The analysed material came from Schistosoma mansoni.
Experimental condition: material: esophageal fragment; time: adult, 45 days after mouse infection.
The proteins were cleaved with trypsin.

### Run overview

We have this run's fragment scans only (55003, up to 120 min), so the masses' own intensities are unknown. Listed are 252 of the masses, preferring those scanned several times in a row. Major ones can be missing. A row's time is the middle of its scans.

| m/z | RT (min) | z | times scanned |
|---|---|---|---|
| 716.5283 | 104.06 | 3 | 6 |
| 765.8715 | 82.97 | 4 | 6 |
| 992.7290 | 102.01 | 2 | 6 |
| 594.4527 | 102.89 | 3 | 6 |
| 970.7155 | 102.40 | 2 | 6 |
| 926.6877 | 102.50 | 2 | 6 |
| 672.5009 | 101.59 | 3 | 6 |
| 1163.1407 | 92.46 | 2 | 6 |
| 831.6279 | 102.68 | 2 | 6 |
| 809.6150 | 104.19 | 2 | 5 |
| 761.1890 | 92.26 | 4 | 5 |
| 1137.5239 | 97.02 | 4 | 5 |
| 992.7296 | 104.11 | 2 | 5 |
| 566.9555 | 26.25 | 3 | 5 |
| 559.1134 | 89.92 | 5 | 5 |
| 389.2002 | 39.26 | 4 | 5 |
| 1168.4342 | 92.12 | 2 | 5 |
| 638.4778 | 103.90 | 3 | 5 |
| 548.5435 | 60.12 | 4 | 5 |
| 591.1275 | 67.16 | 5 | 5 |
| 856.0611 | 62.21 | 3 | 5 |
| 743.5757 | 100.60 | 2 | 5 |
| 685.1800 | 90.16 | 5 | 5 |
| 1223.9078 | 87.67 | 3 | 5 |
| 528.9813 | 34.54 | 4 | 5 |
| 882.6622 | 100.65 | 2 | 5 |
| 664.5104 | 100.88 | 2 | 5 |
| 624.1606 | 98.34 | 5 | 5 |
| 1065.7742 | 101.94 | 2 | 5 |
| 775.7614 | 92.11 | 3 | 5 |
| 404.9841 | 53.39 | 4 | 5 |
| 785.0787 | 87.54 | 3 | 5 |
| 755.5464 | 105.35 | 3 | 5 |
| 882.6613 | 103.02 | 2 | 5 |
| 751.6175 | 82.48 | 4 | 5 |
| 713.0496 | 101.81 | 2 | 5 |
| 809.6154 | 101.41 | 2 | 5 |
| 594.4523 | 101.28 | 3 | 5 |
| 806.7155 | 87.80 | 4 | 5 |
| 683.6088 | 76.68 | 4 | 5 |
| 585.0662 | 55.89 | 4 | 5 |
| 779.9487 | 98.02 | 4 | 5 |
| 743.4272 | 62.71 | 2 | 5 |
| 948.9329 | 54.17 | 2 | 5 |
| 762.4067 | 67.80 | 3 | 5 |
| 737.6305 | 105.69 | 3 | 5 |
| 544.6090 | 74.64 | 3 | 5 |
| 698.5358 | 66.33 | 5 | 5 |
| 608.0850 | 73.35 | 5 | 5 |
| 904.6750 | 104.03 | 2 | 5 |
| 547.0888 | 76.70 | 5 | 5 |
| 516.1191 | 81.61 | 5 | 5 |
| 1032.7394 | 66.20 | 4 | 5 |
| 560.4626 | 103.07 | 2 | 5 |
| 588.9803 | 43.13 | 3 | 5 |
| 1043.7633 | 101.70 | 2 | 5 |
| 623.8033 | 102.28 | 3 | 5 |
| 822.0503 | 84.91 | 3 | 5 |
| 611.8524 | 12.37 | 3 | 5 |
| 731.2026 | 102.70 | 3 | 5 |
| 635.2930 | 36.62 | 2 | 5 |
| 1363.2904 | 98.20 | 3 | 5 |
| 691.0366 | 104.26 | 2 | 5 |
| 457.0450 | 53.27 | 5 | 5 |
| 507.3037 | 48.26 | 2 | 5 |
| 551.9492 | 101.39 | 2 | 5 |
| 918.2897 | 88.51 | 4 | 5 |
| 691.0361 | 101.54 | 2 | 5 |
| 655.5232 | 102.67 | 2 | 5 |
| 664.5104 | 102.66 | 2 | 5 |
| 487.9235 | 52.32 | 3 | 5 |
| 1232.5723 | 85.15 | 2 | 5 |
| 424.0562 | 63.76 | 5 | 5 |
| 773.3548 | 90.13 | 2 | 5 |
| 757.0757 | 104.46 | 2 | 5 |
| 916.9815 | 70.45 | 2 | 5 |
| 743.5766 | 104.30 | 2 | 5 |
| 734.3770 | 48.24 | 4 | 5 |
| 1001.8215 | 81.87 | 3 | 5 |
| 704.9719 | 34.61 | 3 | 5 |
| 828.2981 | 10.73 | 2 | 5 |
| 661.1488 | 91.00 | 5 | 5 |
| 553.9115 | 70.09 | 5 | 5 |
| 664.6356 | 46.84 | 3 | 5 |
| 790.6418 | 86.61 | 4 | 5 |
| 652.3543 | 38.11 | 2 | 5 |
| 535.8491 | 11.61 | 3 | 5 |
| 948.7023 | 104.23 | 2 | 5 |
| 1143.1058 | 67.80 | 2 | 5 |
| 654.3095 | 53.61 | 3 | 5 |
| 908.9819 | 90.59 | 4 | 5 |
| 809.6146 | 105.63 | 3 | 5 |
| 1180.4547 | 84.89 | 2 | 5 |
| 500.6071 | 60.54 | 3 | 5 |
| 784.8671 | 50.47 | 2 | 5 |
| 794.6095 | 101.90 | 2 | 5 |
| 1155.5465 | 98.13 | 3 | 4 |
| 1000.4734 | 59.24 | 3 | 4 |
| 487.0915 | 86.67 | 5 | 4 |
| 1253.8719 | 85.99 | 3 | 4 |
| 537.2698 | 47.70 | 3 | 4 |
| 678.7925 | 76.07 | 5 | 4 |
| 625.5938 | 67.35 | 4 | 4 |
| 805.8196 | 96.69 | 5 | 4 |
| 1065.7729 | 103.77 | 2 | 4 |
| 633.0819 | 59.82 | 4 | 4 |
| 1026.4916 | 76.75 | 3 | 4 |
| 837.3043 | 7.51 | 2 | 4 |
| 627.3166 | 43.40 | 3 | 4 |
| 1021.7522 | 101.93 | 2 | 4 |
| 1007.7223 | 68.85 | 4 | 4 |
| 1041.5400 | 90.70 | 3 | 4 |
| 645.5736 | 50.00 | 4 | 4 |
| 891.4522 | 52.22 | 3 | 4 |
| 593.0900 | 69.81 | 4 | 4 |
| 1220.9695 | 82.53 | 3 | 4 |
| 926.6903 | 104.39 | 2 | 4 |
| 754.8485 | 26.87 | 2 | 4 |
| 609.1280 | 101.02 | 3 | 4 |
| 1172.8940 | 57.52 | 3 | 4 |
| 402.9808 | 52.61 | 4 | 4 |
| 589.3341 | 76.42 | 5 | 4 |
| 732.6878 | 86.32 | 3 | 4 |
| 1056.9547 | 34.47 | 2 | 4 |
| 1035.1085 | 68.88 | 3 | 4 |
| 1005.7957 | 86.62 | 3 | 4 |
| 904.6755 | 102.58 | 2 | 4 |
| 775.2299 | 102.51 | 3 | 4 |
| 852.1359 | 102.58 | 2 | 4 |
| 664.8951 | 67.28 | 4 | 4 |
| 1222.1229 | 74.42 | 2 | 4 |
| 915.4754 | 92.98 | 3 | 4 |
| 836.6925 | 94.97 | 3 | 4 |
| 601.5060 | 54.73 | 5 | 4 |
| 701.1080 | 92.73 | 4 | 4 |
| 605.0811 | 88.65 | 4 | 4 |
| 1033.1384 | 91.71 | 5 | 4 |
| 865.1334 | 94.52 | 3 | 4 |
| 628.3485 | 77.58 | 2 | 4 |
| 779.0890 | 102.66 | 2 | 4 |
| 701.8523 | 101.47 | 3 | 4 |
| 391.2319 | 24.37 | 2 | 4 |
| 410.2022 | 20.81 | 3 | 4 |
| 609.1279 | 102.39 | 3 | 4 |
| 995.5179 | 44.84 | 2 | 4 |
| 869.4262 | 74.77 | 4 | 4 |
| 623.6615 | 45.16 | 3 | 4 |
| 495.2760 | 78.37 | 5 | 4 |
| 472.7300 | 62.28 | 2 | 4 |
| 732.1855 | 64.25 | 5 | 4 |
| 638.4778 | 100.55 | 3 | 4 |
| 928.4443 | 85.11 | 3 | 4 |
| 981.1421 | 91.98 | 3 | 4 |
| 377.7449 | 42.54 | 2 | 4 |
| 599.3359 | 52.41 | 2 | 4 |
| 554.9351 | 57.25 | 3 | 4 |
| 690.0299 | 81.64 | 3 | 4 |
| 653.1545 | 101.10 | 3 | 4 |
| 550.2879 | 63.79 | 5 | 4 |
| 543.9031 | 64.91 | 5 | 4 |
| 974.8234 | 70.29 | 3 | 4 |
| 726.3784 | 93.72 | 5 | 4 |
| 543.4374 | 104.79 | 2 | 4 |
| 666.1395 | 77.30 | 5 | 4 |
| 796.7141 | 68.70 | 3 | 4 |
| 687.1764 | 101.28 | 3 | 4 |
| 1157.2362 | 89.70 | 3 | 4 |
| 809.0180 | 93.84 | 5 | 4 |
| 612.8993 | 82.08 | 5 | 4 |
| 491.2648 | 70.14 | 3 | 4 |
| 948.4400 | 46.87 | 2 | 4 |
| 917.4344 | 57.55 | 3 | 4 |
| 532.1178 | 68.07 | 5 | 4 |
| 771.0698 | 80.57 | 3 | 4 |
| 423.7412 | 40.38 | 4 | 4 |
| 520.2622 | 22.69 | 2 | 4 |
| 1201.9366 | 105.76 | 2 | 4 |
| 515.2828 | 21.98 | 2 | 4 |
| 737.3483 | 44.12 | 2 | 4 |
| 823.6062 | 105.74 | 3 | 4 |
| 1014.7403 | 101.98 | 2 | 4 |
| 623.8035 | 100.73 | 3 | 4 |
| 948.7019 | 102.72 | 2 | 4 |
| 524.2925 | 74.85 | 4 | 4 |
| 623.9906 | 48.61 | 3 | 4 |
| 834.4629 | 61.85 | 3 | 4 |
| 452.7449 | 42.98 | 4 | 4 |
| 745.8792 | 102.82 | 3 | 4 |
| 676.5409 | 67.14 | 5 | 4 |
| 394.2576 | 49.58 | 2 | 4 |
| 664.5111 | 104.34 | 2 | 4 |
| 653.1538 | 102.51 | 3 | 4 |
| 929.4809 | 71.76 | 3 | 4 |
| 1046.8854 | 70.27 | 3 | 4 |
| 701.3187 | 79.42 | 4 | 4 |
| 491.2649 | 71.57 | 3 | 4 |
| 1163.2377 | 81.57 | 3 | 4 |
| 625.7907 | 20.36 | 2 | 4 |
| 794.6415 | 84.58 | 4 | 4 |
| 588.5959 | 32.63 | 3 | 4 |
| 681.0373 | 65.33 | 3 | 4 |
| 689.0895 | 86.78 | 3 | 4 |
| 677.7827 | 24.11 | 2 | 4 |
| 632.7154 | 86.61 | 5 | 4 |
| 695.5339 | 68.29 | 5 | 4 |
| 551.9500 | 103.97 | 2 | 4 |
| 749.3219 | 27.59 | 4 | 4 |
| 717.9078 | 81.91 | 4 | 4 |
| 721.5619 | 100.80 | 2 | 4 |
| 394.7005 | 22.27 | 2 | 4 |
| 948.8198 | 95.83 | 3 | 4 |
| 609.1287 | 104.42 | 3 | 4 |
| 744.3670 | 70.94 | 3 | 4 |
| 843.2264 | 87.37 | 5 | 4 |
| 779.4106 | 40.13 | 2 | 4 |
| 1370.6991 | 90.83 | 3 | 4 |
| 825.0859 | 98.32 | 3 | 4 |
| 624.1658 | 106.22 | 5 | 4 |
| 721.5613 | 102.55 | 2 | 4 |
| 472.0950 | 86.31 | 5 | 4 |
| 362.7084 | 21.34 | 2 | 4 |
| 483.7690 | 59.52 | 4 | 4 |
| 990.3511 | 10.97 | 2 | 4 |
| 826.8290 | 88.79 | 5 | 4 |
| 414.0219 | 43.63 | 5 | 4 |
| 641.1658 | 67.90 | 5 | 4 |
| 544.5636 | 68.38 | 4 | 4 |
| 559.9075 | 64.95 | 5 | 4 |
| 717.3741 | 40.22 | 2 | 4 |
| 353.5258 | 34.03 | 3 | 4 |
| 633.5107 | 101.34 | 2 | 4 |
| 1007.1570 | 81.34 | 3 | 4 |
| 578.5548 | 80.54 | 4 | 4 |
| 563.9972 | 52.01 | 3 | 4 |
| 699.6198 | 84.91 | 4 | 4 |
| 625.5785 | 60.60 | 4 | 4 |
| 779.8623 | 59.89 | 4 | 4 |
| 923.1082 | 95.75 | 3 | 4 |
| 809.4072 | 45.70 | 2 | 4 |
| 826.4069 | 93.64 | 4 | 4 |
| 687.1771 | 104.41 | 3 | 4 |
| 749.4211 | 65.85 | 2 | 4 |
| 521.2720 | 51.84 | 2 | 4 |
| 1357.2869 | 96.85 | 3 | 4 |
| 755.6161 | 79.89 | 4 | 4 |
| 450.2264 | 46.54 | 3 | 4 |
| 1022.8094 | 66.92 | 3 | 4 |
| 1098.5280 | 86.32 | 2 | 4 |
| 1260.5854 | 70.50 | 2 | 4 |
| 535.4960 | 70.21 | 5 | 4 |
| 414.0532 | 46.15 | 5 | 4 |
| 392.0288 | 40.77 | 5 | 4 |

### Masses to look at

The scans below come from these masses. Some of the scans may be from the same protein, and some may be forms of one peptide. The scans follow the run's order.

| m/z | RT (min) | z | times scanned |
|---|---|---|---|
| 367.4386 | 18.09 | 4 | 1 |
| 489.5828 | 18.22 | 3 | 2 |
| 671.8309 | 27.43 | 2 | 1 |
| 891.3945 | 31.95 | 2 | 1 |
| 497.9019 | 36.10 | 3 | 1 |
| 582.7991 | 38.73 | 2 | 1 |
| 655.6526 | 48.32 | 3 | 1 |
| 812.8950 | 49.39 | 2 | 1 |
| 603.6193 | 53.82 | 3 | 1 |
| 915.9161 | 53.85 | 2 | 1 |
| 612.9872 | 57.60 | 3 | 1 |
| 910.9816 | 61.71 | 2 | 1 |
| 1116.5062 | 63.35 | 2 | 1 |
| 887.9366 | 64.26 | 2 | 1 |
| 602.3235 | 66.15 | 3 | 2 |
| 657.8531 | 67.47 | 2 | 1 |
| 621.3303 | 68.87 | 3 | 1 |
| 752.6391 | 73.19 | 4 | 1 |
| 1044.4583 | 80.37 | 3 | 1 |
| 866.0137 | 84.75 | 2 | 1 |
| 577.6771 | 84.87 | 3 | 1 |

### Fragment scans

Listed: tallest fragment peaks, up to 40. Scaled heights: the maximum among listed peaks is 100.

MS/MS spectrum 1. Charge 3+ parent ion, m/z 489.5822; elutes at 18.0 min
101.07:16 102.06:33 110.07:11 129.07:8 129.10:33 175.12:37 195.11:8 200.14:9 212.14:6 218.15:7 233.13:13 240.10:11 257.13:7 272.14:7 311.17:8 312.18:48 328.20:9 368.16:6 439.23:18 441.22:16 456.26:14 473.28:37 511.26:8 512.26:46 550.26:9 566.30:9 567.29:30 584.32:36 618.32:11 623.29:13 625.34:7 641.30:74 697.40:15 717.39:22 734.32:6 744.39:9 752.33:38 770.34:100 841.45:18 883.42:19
Plausible peptides:
- KAQQQIEEAEHR | 0.99
From: Paramyosin (P06198)
Marked peaks: 101.07: imm. Q | 102.06: imm. E | 110.07: imm. H | 175.12: y1 | 200.14: b2 | 257.13: int QQ | 311.17: b3-17 | 312.18: y2 | 328.20: b3 | 439.23: b4-17 | 441.22: y3 | 456.26: b4 | 512.26: y4 | 566.30: b5-18 | 567.29: b5-17 | 584.32: b5 | 623.29: y5-18 | 641.30: y5 | 697.40: b6 | 752.33: y6-18 | 770.34: y6 | 883.42: y7

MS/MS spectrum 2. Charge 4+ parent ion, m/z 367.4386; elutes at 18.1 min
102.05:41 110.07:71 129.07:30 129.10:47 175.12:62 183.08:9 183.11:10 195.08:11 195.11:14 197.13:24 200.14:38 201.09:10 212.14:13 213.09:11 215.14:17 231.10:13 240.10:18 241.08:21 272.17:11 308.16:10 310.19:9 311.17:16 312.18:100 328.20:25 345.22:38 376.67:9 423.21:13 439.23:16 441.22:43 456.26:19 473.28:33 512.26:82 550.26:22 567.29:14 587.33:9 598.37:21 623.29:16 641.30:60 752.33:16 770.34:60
Same neutral mass as scan 1, at another charge and at about the same time. Shared peaks include that scan's b3, b4, y1, y2, y3, y4, y5 and y6.
Plausible peptides:
- KAQQQIEEAEHR | 0.99
From: Paramyosin (P06198)
Marked peaks: 102.05: imm. E | 110.07: imm. H | 175.12: y1 | 183.08: int EA-18 | 183.11: b2-17 | 200.14: b2 | 201.09: int EA | 310.19: b3-18 | 311.17: b3-17 | 312.18: y2 | 328.20: b3 | 376.67: y6-18^2+ | 423.21: y10^3+ | 439.23: b4-17 | 441.22: y3 | 456.26: b4 | 512.26: y4 | 567.29: b5-17 | 623.29: y5-18 | 641.30: y5 | 752.33: y6-18 | 770.34: y6

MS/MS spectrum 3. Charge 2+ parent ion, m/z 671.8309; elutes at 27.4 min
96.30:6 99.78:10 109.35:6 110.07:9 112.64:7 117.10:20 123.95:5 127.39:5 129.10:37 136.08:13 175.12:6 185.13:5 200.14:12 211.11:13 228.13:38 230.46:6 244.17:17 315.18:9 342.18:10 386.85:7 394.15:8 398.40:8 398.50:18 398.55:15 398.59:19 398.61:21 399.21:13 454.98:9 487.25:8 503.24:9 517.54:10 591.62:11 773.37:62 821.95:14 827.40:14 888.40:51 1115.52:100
Plausible peptides:
- VQNLDTC(+57.02)LHSR | 0.99
From: Phosphorylase b kinase regulatory subunit (A0A3Q0KRG1)
Marked peaks: 110.07: imm. H | 175.12: y1 | 200.14: a2 | 211.11: b2-17 | 228.13: b2 | 342.18: b3 | 399.21: y3 | 773.37: y6 | 888.40: y7 | 1115.52: y9

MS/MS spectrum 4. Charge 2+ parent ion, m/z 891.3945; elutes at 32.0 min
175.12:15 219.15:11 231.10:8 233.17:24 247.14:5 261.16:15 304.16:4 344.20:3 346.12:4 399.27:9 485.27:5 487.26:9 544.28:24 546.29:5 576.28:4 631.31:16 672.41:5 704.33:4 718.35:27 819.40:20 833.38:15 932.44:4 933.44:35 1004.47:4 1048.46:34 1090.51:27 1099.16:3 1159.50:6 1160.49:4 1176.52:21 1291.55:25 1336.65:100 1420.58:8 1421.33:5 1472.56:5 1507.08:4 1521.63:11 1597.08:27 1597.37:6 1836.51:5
Plausible peptides:
- LFTEDQDNTSSGPQSR | 0.90
From: Putative replication protein A (G4VRN3)
Marked peaks: 175.12: y1 | 231.10: int TE | 233.17: a2 | 261.16: b2 | 344.20: b3-18 | 346.12: int TED | 487.26: y4 | 544.28: y5 | 631.31: y6 | 718.35: y7 | 819.40: y8 | 933.44: y9 | 1048.46: y10 | 1159.50: y11-17 | 1176.52: y11 | 1291.55: y12 | 1420.58: y13 | 1521.63: y14

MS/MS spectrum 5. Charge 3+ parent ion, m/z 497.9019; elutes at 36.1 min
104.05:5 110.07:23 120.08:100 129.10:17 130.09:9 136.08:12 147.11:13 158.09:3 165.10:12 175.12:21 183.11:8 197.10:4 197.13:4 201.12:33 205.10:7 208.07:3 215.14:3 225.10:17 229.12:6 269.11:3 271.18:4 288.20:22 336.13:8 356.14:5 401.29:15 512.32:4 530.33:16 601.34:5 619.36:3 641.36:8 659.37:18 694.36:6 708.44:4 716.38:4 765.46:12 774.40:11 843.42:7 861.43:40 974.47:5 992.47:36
Plausible peptides:
- FQSHMSDEEIIR | 0.99
From: Phosphorylase b kinase regulatory subunit (A0A3Q0KRG1)
Marked peaks: 104.05: imm. M | 110.07: imm. H | 120.08: imm. F | 158.09: y1-17 | 175.12: y1 | 197.10: int SH-28 | 225.10: int SH | 269.11: int HM | 271.18: y2-17 | 288.20: y2 | 356.14: int SHM | 401.29: y3 | 512.32: y4-18 | 530.33: y4 | 641.36: y5-18 | 659.37: y5 | 774.40: y6 | 843.42: y7-18 | 861.43: y7 | 974.47: y8-18 | 992.47: y8

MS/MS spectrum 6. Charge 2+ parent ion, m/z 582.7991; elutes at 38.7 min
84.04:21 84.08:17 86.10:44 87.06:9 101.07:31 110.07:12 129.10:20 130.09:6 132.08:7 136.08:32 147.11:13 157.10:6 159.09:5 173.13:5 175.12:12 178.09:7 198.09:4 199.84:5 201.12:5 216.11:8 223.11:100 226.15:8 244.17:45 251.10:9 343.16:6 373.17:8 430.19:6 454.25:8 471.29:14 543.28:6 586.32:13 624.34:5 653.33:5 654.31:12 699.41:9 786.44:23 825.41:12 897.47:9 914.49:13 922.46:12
Plausible peptides:
- SYQSLDNLPK | 0.99
From: Phosphorylase b kinase regulatory subunit (A0A3Q0KRG1)
Marked peaks: 84.04: imm. Q-17 | 84.08: imm. K-17 | 86.10: imm. L/I | 87.06: imm. N | 101.07: imm. Q | 129.10: y1-18 | 130.09: y1-17 | 136.08: imm. Y | 147.11: y1 | 173.13: int SL-28 | 201.12: int SL | 223.11: a2 | 226.15: y2-18 | 244.17: y2 | 251.10: b2 | 343.16: int LDN | 430.19: int SLDN | 471.29: y4 | 586.32: y5 | 699.41: y6 | 786.44: y7 | 897.47: y8-17 | 914.49: y8

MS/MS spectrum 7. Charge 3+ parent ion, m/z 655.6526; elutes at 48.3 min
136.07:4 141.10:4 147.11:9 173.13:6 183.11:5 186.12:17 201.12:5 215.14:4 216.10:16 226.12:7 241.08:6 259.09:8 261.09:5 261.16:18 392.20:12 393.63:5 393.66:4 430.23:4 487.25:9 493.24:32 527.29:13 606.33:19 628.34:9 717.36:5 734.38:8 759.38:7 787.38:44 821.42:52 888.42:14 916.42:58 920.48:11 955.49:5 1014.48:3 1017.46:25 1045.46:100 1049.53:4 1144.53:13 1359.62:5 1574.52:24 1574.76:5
Plausible peptides:
- RQLEEMEEVSQITMNK | 0.99
From: Paramyosin (P06198)
Marked peaks: 147.11: y1 | 215.14: int IT | 216.10: int SQ | 241.08: int EE-18 | 259.09: int EE | 261.09: int EM | 261.16: y2 | 392.20: y3 | 430.23: int SQIT | 493.24: y4 | 527.29: b4 | 606.33: y5 | 717.36: y6-17 | 734.38: y6 | 759.38: a6 | 787.38: b6 | 821.42: y7 | 888.42: a7 | 916.42: b7 | 920.48: y8 | 1017.46: a8 | 1045.46: b8 | 1049.53: y9 | 1144.53: b9 | 1359.62: b11

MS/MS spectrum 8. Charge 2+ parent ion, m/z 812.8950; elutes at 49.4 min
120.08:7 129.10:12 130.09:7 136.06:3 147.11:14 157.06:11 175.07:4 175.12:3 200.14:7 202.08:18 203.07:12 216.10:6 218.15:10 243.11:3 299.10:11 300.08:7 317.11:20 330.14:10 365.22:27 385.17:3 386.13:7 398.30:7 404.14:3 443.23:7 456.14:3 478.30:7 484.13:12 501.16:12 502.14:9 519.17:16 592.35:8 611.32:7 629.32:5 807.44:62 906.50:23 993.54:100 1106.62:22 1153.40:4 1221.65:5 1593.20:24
Plausible peptides:
- SDNSDISVSQNIFAK | 0.99
From: Putative frizzled (A0A3Q0KT77)
Marked peaks: 120.08: imm. F | 129.10: y1-18 | 130.09: y1-17 | 147.11: y1 | 175.07: a2 | 200.14: y2-18 | 202.08: int NS | 203.07: b2 | 216.10: int SQ | 218.15: y2 | 243.11: int QN | 299.10: b3-18 | 300.08: b3-17 | 317.11: b3 | 330.14: int SQN | 365.22: y3 | 386.13: b4-18 | 404.14: b4 | 443.23: int SQNI | 478.30: y4 | 501.16: b5-18 | 502.14: b5-17 | 519.17: b5 | 592.35: y5 | 807.44: y7 | 906.50: y8 | 993.54: y9 | 1106.62: y10 | 1221.65: y11

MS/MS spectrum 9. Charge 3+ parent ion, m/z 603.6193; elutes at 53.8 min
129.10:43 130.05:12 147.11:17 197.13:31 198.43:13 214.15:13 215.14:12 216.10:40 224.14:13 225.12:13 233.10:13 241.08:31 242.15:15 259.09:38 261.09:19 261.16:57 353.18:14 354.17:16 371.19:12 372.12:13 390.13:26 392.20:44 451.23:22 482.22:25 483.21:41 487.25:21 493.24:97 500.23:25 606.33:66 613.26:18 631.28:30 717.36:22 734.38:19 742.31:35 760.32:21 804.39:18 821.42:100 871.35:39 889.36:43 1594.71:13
Compared with scan 7, this peptide measures about 156.10 Da lighter. Shared peaks include that scan's y1, y2, y3, y4, y5, y6 and y7. Shifted by that mass: scan 7's b4 to 371.19 (b3 here), b6 to 631.28 (b5 here), b7 to 760.32 (b6 here), b8 to 889.36 (b7 here).
Plausible peptides:
- QLEEMEEVSQITMNK | 0.99
From: Paramyosin (P06198)
Marked peaks: 129.10: y1-18 | 147.11: y1 | 197.13: int IT-18 | 214.15: a2 | 215.14: int IT | 216.10: int SQ | 224.14: b2-18 | 225.12: b2-17 | 233.10: int TM | 241.08: int EE-18 | 242.15: b2 | 259.09: int EE | 261.09: int EM | 261.16: y2 | 353.18: b3-18 | 354.17: b3-17 | 371.19: b3 | 372.12: int EEM-18 | 390.13: int EEM | 392.20: y3 | 482.22: b4-18 | 483.21: b4-17 | 493.24: y4 | 500.23: b4 | 606.33: y5 | 613.26: b5-18 | 631.28: b5 | 717.36: y6-17 | 734.38: y6 | 742.31: b6-18 | 760.32: b6 | 804.39: y7-17 | 821.42: y7 | 871.35: b7-18 | 889.36: b7

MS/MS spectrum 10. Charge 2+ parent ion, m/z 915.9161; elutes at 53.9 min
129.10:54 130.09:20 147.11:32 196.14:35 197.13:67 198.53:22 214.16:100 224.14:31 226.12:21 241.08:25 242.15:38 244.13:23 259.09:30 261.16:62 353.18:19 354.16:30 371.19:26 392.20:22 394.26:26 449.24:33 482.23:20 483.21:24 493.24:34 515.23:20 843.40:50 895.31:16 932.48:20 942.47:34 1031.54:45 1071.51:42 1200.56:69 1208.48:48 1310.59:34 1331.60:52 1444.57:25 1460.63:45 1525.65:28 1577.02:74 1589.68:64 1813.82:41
Plausible peptides: unassigned

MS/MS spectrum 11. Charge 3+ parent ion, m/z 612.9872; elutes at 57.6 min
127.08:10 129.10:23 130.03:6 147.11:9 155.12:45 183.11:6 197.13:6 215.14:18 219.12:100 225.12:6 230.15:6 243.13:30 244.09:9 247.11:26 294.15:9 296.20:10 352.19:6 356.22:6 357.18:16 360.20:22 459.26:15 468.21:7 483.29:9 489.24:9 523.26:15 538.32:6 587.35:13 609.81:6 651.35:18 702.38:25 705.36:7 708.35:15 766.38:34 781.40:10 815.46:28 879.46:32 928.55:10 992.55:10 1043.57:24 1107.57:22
Plausible peptides:
- M(+15.99)VLELQDLLDKTQM(+15.99)K | 0.99
From: Paramyosin (P06198)
Marked peaks: 129.10: y1-18 | 147.11: y1 | 183.11: b2-64 | 215.14: int LE-28 | 219.12: a2 | 225.12: int LE-18 | 230.15: y2-64 | 243.13: int LE | 244.09: int QD | 247.11: b2 | 294.15: y2 | 296.20: b3-64 | 356.22: int LEL | 357.18: int LQD | 360.20: b3 | 459.26: y4-64 | 489.24: b4 | 523.26: y4 | 538.32: b5-64 | 587.35: y5-64 | 609.81: y10-17^2+ | 651.35: y5 | 702.38: y6-64 | 766.38: y6 | 781.40: b7-64 | 815.46: y7-64 | 879.46: y7 | 992.55: y8 | 1043.57: y9-64 | 1107.57: y9

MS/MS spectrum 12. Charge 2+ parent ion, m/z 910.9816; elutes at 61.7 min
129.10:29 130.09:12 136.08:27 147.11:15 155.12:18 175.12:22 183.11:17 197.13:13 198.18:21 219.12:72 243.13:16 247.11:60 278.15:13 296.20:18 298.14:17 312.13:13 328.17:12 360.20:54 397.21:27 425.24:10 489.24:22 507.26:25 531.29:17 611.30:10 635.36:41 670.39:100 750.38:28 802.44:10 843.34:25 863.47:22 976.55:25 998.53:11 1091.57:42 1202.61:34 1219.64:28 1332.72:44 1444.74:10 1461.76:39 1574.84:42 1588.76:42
Against scan 11, the neutral mass is about 15.99 Da lighter. The peaks in common include that scan's b2, b3, b4 and y1. Shifted by that mass: that scan's y2 to 278.15, y4 to 507.26, y5 to 635.36, y6 to 750.38, y7 to 863.47.
Plausible peptides:
- M(+15.99)VLELQDLLDKTQMK | 0.99
From: Paramyosin (P06198)
Marked peaks: 129.10: y1-18 | 130.09: y1-17 | 147.11: y1 | 183.11: b2-64 | 219.12: a2 | 243.13: int LE | 247.11: b2 | 278.15: y2 | 296.20: b3-64 | 360.20: b3 | 425.24: b4-64 | 489.24: b4 | 507.26: y4 | 635.36: y5 | 750.38: y6 | 863.47: y7 | 976.55: y8 | 1091.57: y9 | 1202.61: y10-17 | 1219.64: y10 | 1332.72: y11 | 1444.74: y12-17 | 1461.76: y12 | 1574.84: y13

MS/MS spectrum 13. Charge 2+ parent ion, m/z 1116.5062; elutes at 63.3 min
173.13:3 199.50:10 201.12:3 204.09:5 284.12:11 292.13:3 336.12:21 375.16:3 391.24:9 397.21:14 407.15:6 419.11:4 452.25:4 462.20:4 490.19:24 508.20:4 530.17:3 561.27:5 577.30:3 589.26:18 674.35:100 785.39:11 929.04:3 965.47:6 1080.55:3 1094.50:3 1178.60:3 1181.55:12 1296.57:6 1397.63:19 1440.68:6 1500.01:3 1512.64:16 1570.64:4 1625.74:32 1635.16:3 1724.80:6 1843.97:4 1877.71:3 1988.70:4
Plausible peptides:
- DGYATVLDTDSEYQPGELMK | 0.99
From: Phosphorylase b kinase regulatory subunit (A0A3Q0KRG1)
Marked peaks: 173.13: int TV-28 | 201.12: int TV | 284.12: int PGE | 292.13: int YQ | 336.12: b3 | 391.24: y3 | 397.21: int PGEL | 407.15: b4 | 490.19: b5-18 | 508.20: b5 | 577.30: y5 | 589.26: b6-18 | 674.35: y6 | 785.39: y7-17 | 965.47: y8 | 1094.50: y9 | 1181.55: y10 | 1296.57: y11 | 1397.63: y12 | 1512.64: y13 | 1625.74: y14 | 1724.80: y15

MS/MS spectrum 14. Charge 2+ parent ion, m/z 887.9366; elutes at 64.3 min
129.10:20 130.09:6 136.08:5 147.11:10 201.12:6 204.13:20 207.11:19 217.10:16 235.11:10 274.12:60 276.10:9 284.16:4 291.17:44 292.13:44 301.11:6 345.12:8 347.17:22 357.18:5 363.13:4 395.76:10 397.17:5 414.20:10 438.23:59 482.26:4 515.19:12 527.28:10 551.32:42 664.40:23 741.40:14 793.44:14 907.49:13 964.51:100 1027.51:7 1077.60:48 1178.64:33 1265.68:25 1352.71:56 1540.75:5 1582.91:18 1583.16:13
Plausible peptides:
- FSGMSSTLGNELLFSGK | 0.99
From: Phosphorylase b kinase regulatory subunit (A0A3Q0KRG1)
Marked peaks: 129.10: y1-18 | 130.09: y1-17 | 147.11: y1 | 204.13: y2 | 207.11: a2 | 217.10: b2-18 | 235.11: b2 | 274.12: b3-18 | 276.10: int SGM | 291.17: y3 | 292.13: b3 | 301.11: int GNE | 357.18: int NEL | 363.13: int SGMS | 414.20: int LGNE | 438.23: y4 | 551.32: y5 | 664.40: y6 | 793.44: y7 | 907.49: y8 | 964.51: y9 | 1077.60: y10 | 1178.64: y11 | 1265.68: y12 | 1352.71: y13

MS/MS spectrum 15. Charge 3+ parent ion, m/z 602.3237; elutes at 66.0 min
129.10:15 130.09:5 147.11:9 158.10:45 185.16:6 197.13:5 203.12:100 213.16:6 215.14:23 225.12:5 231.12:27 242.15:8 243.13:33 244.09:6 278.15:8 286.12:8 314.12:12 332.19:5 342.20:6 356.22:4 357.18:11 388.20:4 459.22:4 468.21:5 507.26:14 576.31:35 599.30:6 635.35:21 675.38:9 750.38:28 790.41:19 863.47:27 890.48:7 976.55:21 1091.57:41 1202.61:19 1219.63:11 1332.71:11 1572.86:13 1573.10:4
Against scan 12, this peptide measures about 16.00 Da lighter. Recurring here: scan 12's y4, y5, y6, y7, y8, y9, y10 and y11. Shifted by that mass: that scan's b2 to 231.12.
Plausible peptides:
- MVLELQDLLDKTQMK | 0.99
From: Paramyosin (P06198)
Marked peaks: 129.10: y1-18 | 130.09: y1-17 | 147.11: y1 | 185.16: int VL-28 | 203.12: a2 | 213.16: int VL | 215.14: int LE-28 | 225.12: int LE-18 | 231.12: b2 | 242.15: int LQ | 243.13: int LE | 244.09: int QD | 278.15: y2 | 342.20: int VLE | 356.22: int LEL | 357.18: int LQD | 388.20: y3-18 | 507.26: y4 | 635.35: y5 | 750.38: y6 | 863.47: y7 | 976.55: y8 | 1091.57: y9 | 1202.61: y10-17 | 1219.63: y10 | 1332.71: y11

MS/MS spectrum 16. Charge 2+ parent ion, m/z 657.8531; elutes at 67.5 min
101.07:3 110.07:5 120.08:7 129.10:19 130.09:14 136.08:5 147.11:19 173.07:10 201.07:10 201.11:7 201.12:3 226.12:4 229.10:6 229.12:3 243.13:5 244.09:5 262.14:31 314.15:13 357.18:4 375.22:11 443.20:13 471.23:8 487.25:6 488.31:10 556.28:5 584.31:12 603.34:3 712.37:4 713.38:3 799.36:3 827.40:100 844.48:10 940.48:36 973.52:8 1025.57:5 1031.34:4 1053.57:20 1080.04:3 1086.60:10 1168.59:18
Plausible peptides: unidentified

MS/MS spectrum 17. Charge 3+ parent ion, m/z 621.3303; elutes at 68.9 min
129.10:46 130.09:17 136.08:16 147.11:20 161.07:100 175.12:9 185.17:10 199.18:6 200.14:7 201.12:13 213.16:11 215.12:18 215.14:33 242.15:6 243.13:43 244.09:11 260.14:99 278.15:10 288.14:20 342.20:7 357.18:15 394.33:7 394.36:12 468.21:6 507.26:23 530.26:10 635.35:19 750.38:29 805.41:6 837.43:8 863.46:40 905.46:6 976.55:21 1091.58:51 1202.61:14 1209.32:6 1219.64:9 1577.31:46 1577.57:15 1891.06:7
Against scan 15, the neutral mass is about 57.02 Da heavier. Recurring here: scan 15's y2, y4, y5, y6, y7, y8, y9 and y10. Moved by the same mass: scan 15's b2 to 288.14.
Plausible peptides:
- (+57.02)-MVLELQDLLDKTQMK | 0.70
From: Paramyosin (P06198), if the peptide is right
Marked peaks: 129.10: y1-18 | 130.09: y1-17 | 147.11: y1 | 161.07: a1 | 185.17: int VL-28 | 213.16: int VL | 215.14: int LE-28 | 242.15: int LQ | 243.13: int LE | 244.09: int QD | 260.14: a2 | 278.15: y2 | 288.14: b2 | 342.20: int VLE | 357.18: int LQD | 507.26: y4 | 530.26: b4 | 635.35: y5 | 750.38: y6 | 863.46: y7 | 976.55: y8 | 1091.58: y9 | 1202.61: y10-17 | 1219.64: y10

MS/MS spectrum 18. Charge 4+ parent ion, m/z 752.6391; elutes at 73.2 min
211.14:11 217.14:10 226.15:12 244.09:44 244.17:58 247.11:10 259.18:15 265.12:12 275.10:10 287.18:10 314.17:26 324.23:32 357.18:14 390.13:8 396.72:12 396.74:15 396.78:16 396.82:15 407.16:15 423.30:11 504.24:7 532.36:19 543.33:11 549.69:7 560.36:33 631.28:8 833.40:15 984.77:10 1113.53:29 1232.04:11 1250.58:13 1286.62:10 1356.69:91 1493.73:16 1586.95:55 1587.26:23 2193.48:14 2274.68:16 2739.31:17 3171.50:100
Plausible peptides:
- ALEYDQLMQPLLVHPISESYHWLPK | 0.90
From: Phosphorylase b kinase regulatory subunit (A0A3Q0KRG1)
Marked peaks: 226.15: y2-18 | 244.17: y2 | 314.17: b3 | 324.23: int PLL | 357.18: int DQL | 407.16: int YDQ | 423.30: int PLLV | 543.33: y4 | 560.36: int PLLVH | 833.40: b7 | 1356.69: y11

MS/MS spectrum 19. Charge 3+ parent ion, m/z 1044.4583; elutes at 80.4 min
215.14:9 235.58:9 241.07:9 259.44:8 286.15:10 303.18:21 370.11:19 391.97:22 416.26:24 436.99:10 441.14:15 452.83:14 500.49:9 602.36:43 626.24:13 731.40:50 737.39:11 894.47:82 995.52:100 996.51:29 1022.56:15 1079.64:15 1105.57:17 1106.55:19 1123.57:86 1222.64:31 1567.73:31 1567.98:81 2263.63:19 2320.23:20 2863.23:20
Plausible peptides:
- GFESPEYVEDDEYSDFVQTYESVLQR | 0.90
From: Gh regulated tbc protein-1, putative (A0A3Q0KBH2)
Marked peaks: 286.15: y2-17 | 303.18: y2 | 416.26: y3 | 602.36: y5 | 731.40: y6 | 894.47: y7 | 995.52: y8 | 1105.57: y9-18 | 1106.55: y9-17 | 1123.57: y9 | 1222.64: y10

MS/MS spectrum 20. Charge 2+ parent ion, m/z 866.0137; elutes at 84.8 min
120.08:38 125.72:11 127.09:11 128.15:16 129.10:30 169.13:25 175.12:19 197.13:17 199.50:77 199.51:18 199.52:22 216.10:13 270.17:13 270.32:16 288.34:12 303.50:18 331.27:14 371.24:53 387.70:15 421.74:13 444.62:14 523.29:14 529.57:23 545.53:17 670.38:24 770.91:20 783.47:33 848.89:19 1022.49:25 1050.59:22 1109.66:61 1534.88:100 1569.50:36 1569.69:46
Plausible peptides:
- VPPTNILNVILADVPR | 0.90
From: Gh regulated tbc protein-1, putative (A0A3Q0KBH2)
Marked peaks: 169.13: a2 | 175.12: y1 | 197.13: b2 | 371.24: y3 | 670.38: y6 | 783.47: y7 | 1109.66: y10 | 1534.88: y14

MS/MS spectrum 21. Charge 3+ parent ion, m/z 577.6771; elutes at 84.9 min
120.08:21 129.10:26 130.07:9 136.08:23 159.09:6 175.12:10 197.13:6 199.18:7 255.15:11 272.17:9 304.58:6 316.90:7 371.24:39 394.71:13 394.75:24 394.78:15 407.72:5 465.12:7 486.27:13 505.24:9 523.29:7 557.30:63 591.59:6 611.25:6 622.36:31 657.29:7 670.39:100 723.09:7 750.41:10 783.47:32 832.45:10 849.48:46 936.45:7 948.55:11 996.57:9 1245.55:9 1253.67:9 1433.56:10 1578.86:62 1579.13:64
The same neutral mass as scan 20, at another charge and at about the same time. Shared peaks include scan 20's b2, y1, y3, y6 and y7.
Plausible peptides:
- VPPTNILNVILADVPR | 0.99
From: Gh regulated tbc protein-1, putative (A0A3Q0KBH2)
Marked peaks: 175.12: y1 | 197.13: b2 | 255.15: y2-17 | 272.17: y2 | 371.24: y3 | 486.27: y4 | 523.29: int PPTNI | 557.30: y5 | 622.36: b6 | 670.39: y6 | 783.47: y7 | 832.45: b8-17 | 849.48: b8 | 948.55: b9 | 996.57: y9

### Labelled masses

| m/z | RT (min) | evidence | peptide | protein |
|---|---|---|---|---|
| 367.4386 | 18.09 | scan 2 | KAQQQIEEAEHR | Paramyosin (P06198) |
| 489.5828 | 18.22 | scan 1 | KAQQQIEEAEHR | Paramyosin (P06198) |
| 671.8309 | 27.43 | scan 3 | VQNLDTC(+57.02)LHSR | Phosphorylase b kinase regulatory subunit (A0A3Q0KRG1) |
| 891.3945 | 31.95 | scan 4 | LFTEDQDNTSSGPQSR | Putative replication protein A (G4VRN3) |
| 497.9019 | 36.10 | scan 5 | FQSHMSDEEIIR | Phosphorylase b kinase regulatory subunit (A0A3Q0KRG1) |
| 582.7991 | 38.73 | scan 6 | SYQSLDNLPK | Phosphorylase b kinase regulatory subunit (A0A3Q0KRG1) |
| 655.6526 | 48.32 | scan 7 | RQLEEMEEVSQITMNK | Paramyosin (P06198) |
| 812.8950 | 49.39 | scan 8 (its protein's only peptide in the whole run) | SDNSDISVSQNIFAK | Putative frizzled (A0A3Q0KT77) (rests on one peptide) |
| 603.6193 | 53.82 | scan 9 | QLEEMEEVSQITMNK | Paramyosin (P06198) |
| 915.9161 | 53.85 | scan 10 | unlabelled | - |
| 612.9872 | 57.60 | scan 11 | M(+15.99)VLELQDLLDKTQM(+15.99)K | Paramyosin (P06198) |
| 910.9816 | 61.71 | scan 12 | M(+15.99)VLELQDLLDKTQMK | Paramyosin (P06198) |
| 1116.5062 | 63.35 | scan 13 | DGYATVLDTDSEYQPGELMK | Phosphorylase b kinase regulatory subunit (A0A3Q0KRG1) |
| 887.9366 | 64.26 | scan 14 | FSGMSSTLGNELLFSGK | Phosphorylase b kinase regulatory subunit (A0A3Q0KRG1) |
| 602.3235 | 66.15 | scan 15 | MVLELQDLLDKTQMK | Paramyosin (P06198) |
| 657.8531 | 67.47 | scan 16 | unlabelled | - |
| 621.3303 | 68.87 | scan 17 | (+57.02)-MVLELQDLLDKTQMK (uncertain) | Paramyosin (P06198), if the peptide is right |
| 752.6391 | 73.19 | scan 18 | ALEYDQLMQPLLVHPISESYHWLPK | Phosphorylase b kinase regulatory subunit (A0A3Q0KRG1) |
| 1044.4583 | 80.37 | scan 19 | GFESPEYVEDDEYSDFVQTYESVLQR | Gh regulated tbc protein-1, putative (A0A3Q0KBH2) |
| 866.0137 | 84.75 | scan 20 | VPPTNILNVILADVPR | Gh regulated tbc protein-1, putative (A0A3Q0KBH2) |
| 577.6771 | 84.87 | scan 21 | VPPTNILNVILADVPR | Gh regulated tbc protein-1, putative (A0A3Q0KBH2) |

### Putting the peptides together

- Scans 1, 2, 7, 9, 11, 12 and 15: 4 peptides of Paramyosin (P06198). These scans cover residues 777-791, 797-812 and 815-826 of its 866 residues. Scan 17 may belong here too.
- Scans 3, 5, 6, 13, 14 and 18: 6 peptides of Phosphorylase b kinase regulatory subunit (A0A3Q0KRG1). These scans cover residues 112-122, 305-324, 352-376, 443-459, 662-671 and 683-694 of its 1243 residues.
- Scans 19, 20 and 21: 2 peptides of Gh regulated tbc protein-1, putative (A0A3Q0KBH2). These scans cover residues 13-38 and 99-114 of its 342 residues.